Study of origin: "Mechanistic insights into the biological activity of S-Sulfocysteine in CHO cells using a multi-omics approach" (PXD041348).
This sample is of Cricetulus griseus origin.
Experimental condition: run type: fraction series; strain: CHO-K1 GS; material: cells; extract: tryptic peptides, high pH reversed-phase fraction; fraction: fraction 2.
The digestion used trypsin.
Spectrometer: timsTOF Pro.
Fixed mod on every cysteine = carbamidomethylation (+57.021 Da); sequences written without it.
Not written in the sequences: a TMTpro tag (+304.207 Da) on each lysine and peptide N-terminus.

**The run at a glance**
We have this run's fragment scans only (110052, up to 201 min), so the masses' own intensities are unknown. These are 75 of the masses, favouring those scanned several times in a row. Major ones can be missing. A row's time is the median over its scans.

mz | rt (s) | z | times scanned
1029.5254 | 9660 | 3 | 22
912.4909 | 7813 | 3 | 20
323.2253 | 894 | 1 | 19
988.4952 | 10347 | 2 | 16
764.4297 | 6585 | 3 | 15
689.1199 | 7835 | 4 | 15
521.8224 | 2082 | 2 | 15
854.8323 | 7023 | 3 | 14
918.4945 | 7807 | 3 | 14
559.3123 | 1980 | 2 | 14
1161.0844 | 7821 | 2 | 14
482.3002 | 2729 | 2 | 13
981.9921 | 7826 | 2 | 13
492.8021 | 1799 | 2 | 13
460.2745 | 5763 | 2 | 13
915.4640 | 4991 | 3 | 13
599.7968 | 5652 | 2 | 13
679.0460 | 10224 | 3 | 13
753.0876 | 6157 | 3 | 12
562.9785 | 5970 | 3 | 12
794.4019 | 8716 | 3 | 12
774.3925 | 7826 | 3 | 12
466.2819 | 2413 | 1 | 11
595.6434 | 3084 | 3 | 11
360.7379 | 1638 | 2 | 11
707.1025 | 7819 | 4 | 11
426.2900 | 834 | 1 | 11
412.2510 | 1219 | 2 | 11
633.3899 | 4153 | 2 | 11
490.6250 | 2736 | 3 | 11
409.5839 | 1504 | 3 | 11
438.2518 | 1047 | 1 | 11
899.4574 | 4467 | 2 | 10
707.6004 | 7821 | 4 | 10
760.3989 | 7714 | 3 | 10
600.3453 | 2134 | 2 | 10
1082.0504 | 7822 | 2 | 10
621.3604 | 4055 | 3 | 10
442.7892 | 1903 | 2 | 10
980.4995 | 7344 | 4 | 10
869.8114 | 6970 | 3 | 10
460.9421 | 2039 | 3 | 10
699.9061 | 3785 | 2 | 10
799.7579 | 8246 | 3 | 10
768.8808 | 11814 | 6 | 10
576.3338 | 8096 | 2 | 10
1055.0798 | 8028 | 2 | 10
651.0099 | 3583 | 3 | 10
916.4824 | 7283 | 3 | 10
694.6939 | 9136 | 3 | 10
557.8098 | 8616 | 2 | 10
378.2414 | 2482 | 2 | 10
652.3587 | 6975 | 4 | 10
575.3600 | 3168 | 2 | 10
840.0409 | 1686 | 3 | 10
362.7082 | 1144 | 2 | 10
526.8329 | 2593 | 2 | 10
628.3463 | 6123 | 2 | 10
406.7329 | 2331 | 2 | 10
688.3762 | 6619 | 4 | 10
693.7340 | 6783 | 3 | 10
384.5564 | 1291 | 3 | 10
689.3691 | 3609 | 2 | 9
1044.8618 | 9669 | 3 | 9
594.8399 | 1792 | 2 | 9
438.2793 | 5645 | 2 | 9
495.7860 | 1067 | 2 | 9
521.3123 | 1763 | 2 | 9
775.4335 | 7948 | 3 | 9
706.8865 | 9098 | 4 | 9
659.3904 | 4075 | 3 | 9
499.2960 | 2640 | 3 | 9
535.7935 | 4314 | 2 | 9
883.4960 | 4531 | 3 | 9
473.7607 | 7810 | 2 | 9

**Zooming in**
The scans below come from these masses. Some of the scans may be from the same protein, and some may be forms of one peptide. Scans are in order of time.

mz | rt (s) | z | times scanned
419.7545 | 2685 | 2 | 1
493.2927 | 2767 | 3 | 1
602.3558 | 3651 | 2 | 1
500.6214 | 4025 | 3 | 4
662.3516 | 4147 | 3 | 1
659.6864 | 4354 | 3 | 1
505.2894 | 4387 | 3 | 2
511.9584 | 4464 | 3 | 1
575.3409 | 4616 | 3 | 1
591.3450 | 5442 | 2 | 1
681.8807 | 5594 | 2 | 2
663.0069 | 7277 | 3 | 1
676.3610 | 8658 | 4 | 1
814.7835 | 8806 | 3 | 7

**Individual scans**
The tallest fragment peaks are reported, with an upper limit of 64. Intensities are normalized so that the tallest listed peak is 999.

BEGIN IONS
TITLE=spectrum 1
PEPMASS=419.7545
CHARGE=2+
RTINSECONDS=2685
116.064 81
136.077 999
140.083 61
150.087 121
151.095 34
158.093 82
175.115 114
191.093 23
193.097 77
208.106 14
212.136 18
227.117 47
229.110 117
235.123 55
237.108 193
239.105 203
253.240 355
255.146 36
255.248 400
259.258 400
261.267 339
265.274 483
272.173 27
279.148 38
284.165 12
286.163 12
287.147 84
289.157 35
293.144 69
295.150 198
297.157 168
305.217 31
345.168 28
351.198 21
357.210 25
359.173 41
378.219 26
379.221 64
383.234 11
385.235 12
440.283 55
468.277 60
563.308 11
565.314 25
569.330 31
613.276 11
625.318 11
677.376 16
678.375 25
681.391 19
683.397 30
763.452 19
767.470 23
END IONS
Candidate: none found

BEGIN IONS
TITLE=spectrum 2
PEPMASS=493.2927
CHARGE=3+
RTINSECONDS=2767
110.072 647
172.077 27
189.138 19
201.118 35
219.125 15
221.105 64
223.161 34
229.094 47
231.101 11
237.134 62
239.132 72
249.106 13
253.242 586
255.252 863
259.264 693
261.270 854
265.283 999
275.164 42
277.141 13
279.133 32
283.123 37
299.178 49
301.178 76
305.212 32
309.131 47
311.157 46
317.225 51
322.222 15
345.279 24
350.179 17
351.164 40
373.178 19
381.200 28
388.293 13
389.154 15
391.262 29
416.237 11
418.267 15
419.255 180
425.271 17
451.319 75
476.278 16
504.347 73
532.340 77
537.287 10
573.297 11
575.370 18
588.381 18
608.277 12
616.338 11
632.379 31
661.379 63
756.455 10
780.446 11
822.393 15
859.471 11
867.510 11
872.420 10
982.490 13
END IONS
Candidate: NLETQHK (0.95)
Identified fragments:
110.072: imm(H)
305.212: tag ion
391.262: a1
419.255: b1
451.319: y1
504.347: a2
532.340: b2
588.381: y2
661.379: b3

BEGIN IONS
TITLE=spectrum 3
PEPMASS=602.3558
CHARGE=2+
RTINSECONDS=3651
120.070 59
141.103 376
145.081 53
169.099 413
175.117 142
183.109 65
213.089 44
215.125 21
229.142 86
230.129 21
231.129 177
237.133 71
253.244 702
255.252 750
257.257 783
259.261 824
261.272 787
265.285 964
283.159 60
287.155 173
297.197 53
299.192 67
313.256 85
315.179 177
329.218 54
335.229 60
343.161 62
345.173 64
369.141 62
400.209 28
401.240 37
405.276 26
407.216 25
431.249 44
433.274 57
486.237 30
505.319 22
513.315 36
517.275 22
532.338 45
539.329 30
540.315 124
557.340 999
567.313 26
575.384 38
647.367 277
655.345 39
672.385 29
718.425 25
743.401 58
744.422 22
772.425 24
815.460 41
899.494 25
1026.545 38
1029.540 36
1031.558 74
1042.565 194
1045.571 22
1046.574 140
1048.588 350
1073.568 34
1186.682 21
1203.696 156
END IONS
Candidate: QVDPAITR (0.99)
Identified fragments:
175.117: y1
405.276: a1
433.274: b1
532.338: b2
539.329: y5-H2O
540.315: y5-NH3
557.340: y5
647.367: b3
655.345: y6-NH3
744.422: b4
815.460: b5
1203.696: prec

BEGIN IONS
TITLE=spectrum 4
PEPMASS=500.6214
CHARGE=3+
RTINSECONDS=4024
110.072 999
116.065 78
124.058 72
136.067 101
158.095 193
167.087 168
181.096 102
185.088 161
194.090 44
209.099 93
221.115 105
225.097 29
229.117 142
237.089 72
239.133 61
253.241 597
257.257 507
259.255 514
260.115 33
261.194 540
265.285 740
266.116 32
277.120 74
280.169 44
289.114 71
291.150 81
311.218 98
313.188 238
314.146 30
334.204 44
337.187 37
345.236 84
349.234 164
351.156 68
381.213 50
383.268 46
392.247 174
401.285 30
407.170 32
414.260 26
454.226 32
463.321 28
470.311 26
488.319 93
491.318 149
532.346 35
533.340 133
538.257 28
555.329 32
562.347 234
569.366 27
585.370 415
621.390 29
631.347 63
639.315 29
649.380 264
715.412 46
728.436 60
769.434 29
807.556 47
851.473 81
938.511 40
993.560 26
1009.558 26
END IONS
Candidate: SVASHEPSLLR (0.99)
Identified fragments:
110.072: imm(H)
158.095: y1-NH3
337.187: y9+++
392.247: b1
401.285: y3
463.321: a2
470.311: y4-H2O
488.319: y4
491.318: b2
562.347: b3
585.370: y5
621.390: a4
649.380: b4
851.473: y7
938.511: y8
1009.558: y9

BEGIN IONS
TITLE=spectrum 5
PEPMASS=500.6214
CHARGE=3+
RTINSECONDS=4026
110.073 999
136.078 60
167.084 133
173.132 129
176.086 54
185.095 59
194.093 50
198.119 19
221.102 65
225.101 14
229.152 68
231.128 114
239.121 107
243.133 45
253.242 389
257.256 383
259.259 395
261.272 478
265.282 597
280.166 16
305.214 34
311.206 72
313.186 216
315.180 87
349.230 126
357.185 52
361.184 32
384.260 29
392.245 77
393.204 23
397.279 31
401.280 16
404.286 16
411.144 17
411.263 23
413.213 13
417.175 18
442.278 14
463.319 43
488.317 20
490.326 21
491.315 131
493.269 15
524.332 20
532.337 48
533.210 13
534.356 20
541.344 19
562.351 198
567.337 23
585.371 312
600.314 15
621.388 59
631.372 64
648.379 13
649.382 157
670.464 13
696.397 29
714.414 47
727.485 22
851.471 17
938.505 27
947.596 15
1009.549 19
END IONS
Same precursor as scan 4 and at about the same time. The peaks in common include that scan's b2, b3, b4, y4, y5, y7, y8 and y9.
Candidate: SVASHEPSLLR (0.99)
Identified fragments:
110.073: imm(H)
305.214: tag ion
384.260: y3-NH3
392.245: b1
463.319: a2
488.317: y4
491.315: b2
534.356: a3
562.351: b3
585.371: y5
621.388: a4
631.372: b4-H2O
649.382: b4
696.397: y6-H2O
714.414: y6
851.471: y7
938.505: y8
1009.549: y9

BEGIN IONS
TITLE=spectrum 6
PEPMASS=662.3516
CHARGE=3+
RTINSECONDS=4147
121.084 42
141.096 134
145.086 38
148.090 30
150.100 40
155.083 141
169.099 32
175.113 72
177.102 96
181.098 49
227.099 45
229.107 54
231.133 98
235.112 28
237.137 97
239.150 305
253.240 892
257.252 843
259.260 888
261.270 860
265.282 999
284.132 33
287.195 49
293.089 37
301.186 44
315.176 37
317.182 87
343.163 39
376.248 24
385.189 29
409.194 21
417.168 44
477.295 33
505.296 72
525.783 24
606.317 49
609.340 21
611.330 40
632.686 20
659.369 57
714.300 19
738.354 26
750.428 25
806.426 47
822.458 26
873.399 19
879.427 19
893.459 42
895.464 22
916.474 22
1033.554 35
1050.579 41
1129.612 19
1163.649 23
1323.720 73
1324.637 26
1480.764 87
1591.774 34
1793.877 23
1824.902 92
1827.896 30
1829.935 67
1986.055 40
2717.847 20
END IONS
Candidate: AEPGFEPADCKR (0.90)
Identified fragments:
376.248: b1
477.295: a2
505.296: b2
525.783: y6++
659.369: b4
750.428: y3-NH3
806.426: b5
1033.554: y6-NH3
1050.579: y6
1480.764: y10
1591.774: y11-H2O
1793.877: b11-NH3

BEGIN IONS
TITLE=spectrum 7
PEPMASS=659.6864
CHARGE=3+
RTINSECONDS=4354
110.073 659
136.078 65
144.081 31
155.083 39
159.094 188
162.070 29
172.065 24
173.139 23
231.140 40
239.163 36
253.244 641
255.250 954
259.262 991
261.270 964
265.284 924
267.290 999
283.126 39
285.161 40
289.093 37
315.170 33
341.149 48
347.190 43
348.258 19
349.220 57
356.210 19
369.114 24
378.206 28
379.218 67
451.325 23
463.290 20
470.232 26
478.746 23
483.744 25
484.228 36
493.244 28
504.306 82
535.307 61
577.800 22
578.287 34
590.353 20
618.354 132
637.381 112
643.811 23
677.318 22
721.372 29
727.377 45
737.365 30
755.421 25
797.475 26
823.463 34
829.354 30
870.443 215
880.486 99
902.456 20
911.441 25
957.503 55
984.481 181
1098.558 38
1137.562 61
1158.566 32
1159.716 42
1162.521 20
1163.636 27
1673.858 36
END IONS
Candidate: AQNHDNLGWGEK (0.99)
Identified fragments:
110.073: imm(H)
159.094: imm(W)
348.258: a1
378.206: b4++
451.325: y1
483.744: b6-H2O++
484.228: b6-NH3++
504.306: b2
577.800: b8++
590.353: a3
618.354: b3
637.381: y3
737.365: y10++
755.421: b4
823.463: y4
870.443: b5
880.486: y5
984.481: b6
1137.562: b8-NH3

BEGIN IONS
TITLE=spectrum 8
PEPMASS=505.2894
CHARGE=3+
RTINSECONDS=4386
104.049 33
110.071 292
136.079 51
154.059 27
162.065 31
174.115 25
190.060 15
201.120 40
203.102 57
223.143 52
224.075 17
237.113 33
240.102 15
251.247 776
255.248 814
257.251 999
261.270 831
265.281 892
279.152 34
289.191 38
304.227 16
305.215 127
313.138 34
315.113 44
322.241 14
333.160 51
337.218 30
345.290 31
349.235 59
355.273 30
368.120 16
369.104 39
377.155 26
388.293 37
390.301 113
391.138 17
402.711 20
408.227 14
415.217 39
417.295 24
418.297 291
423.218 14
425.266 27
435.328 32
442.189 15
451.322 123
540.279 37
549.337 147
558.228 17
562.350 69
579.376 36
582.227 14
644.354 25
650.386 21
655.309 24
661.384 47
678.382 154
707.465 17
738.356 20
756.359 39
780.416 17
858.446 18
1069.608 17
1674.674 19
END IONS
Candidate: IMEEQQK (0.90)
Identified fragments:
305.215: tag ion
390.301: a1
418.297: b1
451.322: y1
549.337: b2
562.350: y2-NH3
579.376: y2
650.386: a3
678.382: b3

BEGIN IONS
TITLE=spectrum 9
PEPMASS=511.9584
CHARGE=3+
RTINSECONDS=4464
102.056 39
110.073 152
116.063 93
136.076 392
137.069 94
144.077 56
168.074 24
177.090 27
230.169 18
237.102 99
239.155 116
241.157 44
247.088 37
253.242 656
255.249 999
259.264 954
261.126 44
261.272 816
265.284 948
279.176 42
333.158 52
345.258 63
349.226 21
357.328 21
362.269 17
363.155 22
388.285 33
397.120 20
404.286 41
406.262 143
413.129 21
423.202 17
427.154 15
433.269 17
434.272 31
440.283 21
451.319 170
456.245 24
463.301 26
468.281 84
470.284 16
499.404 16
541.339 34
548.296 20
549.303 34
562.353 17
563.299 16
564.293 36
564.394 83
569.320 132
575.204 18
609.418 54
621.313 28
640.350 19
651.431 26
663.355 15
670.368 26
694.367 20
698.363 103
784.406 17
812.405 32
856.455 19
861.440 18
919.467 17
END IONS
Candidate: TYENASLK (0.90)
Identified fragments:
136.076: imm(Y)
406.262: b1
451.319: y1
564.394: y2
569.320: b2
651.431: y3
670.368: a3
698.363: b3
784.406: a4
812.405: b4

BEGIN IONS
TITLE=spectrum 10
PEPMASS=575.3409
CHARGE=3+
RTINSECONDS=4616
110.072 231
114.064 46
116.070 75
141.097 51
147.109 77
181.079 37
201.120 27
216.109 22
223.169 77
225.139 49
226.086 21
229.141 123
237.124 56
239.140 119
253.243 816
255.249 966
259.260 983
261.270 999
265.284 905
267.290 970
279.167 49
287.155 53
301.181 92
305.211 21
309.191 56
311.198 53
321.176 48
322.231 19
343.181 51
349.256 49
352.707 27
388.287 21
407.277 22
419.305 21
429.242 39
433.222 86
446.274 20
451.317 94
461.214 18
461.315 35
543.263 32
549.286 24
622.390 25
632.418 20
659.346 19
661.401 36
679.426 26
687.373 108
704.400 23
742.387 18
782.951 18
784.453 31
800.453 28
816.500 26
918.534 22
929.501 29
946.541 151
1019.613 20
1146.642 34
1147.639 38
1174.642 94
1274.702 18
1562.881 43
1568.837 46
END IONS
Candidate: RQDLEVEVK (0.90)
Identified fragments:
352.707: b3++
451.317: y1
461.315: b1
679.426: y3
687.373: b3-NH3
704.400: b3
800.453: b4-NH3
918.534: a5
929.501: b5-NH3
946.541: b5
1146.642: a7
1147.639: a7 isotope
1174.642: b7

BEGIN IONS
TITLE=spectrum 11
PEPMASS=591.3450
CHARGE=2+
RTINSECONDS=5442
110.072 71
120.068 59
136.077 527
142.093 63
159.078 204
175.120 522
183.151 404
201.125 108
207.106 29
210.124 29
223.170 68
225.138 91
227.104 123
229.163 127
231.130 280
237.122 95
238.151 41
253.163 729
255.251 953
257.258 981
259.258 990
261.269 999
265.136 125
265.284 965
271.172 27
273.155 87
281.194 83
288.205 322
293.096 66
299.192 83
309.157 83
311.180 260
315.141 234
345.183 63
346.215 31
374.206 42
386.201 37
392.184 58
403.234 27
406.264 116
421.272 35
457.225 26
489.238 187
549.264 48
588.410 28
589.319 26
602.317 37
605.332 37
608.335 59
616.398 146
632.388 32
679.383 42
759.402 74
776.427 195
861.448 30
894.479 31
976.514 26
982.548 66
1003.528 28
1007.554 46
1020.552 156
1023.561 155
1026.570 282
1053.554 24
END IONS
Candidate: TPLYDLR (0.98)
Identified fragments:
136.077: imm(Y)
175.120: y1
271.172: y2-NH3
288.205: y2
386.201: y3-NH3
403.234: y3
406.264: b1
549.264: y4-NH3
588.410: a3
616.398: b3
679.383: y5
759.402: y6-NH3
776.427: y6
894.479: b5
1007.554: b6

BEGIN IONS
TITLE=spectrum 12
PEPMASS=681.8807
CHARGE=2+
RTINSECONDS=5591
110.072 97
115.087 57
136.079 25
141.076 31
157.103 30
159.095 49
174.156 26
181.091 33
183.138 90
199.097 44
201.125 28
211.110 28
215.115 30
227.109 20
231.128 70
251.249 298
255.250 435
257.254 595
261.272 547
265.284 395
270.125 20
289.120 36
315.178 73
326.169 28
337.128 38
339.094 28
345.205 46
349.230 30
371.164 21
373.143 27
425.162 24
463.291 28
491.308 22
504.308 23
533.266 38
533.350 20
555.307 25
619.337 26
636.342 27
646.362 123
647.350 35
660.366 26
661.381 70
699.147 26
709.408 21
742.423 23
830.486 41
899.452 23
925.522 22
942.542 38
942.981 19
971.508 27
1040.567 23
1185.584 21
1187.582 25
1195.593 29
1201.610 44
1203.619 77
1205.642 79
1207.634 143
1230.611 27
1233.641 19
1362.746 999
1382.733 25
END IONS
Candidate: SPLDLATEGR (0.90)
Identified fragments:
215.115: y2-NH3
533.266: y5
646.362: y6
830.486: b5
971.508: y9
1362.746: prec

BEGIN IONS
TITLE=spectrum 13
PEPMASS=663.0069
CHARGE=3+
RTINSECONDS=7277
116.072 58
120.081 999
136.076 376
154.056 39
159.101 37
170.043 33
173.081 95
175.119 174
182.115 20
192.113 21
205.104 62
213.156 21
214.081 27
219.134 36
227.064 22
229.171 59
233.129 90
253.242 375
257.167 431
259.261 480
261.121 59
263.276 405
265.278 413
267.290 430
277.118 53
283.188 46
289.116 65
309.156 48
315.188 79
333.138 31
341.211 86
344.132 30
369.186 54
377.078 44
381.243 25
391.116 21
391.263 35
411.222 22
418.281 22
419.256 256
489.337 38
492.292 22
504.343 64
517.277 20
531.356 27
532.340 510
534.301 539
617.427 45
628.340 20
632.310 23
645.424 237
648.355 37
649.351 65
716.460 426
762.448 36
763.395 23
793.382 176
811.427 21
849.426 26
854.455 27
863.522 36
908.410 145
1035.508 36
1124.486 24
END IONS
Candidate: NLIAFSEDGSDPYVR (0.99)
Identified fragments:
120.081: imm(F)
136.076: imm(Y)
175.119: y1
233.129: internal PY-CO
261.121: internal PY
391.263: a1
419.256: b1
504.343: a2
517.277: y4-NH3
532.340: b2
534.301: y4
617.427: a3
645.424: b3
716.460: b4
793.382: y7
863.522: b5
908.410: y8
1124.486: y10

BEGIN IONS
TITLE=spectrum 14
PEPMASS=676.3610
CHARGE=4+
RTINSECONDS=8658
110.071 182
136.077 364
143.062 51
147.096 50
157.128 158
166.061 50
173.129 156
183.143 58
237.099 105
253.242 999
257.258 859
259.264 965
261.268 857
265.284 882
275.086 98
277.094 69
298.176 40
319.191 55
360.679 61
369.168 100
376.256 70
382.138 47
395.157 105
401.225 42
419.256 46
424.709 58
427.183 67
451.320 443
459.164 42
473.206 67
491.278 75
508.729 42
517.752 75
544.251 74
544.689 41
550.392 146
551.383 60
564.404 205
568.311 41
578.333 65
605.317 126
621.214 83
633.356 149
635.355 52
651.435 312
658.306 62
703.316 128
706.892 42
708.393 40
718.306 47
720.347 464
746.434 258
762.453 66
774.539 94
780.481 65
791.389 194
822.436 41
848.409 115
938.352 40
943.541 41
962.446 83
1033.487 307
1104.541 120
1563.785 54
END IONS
Candidate: ADNDAGNAAIDSLLNYETVK (0.99)
Identified fragments:
136.077: imm(Y)
376.256: b1
451.320: y1
491.278: b2
550.392: y2
605.317: b3
651.435: y3
703.316: b4-NH3
720.347: b4
780.481: y4
791.389: b5
848.409: b6
943.541: y5
962.446: b7
1033.487: b8
1104.541: b9

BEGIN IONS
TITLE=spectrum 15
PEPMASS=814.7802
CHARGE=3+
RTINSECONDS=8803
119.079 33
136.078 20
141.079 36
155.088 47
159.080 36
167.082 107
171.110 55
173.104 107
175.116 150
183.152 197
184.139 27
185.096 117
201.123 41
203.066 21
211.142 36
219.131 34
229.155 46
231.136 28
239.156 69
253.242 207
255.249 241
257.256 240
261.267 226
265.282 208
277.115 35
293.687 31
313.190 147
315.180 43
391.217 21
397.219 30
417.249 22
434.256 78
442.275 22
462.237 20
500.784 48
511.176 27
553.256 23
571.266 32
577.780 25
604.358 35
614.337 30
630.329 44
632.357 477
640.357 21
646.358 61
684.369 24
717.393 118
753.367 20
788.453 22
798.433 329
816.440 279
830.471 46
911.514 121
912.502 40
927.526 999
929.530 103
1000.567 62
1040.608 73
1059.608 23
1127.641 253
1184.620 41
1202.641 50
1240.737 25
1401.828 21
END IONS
Candidate: EPTPSIASDISLPIATQELR (0.99)
Identified fragments:
175.116: y1
201.123: internal SI
203.066: internal SD
211.142: internal LP
417.249: y3
434.256: b1
604.358: a3
614.337: b3-H2O
632.357: b3
646.358: y5
717.393: y6
788.453: a5
798.433: b5-H2O
816.440: b5
830.471: y7
911.514: b6-H2O
927.526: y8
929.530: b6
1000.567: b7
1040.608: y9
1127.641: y10
1184.620: b9-H2O
1202.641: b9
1240.737: y11

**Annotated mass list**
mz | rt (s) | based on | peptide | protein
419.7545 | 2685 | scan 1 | no label | -
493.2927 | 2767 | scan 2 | NLETQHK | CCAAT/enhancer-binding protein (A0A8C2LE83)
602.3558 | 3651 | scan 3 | QVDPAITR | Memo1
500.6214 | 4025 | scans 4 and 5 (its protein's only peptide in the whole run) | SVASHEPSLLR | BH3-interacting domain death agonist (A0A8C2QKZ7) (rests on one peptide)
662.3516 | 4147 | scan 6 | AEPGFEPADCKR | CCAAT/enhancer-binding protein (A0A8C2LE83)
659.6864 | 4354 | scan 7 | AQNHDNLGWGEK | Abcb7
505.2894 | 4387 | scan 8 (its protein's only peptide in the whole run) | IMEEQQK | N-alpha-acetyltransferase 35, NatC auxiliary subunit (A0A061I6Y5) (rests on one peptide)
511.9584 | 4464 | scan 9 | TYENASLK | Abcb7
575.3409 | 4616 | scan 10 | RQDLEVEVK | Esyt2
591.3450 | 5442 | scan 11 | TPLYDLR | Memo1
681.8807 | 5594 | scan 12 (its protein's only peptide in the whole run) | SPLDLATEGR | E3 ubiquitin-protein ligase MIB2 (A0A061ICM2) (rests on one peptide)
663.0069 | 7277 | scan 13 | NLIAFSEDGSDPYVR | Esyt2
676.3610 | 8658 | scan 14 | ADNDAGNAAIDSLLNYETVK | Abcb7
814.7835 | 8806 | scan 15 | EPTPSIASDISLPIATQELR | Esyt2

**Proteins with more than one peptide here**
- Scans 2 and 6: 2 peptides of CCAAT/enhancer-binding protein (A0A8C2LE83). These scans cover residues 138-149 and 251-257 of its 300 residues.
- Scans 3 and 11: 2 peptides of Protein MEMO1 (Memo1, A0A9J7K0Y6). These scans cover residues 96-103 and 129-135 of its 328 residues.
- Scans 7, 9 and 14: 3 peptides of Iron-sulfur clusters transporter ABCB7, mitochondrial (Abcb7, A0A8C2MFD7). These scans cover residues 325-344, 362-369 and 712-723 of its 752 residues.
- Scans 10, 13 and 15: 3 peptides of Extended synaptotagmin-2 (Esyt2, A0A9J7G002). These scans cover residues 542-550, 695-714 and 756-770 of its 865 residues.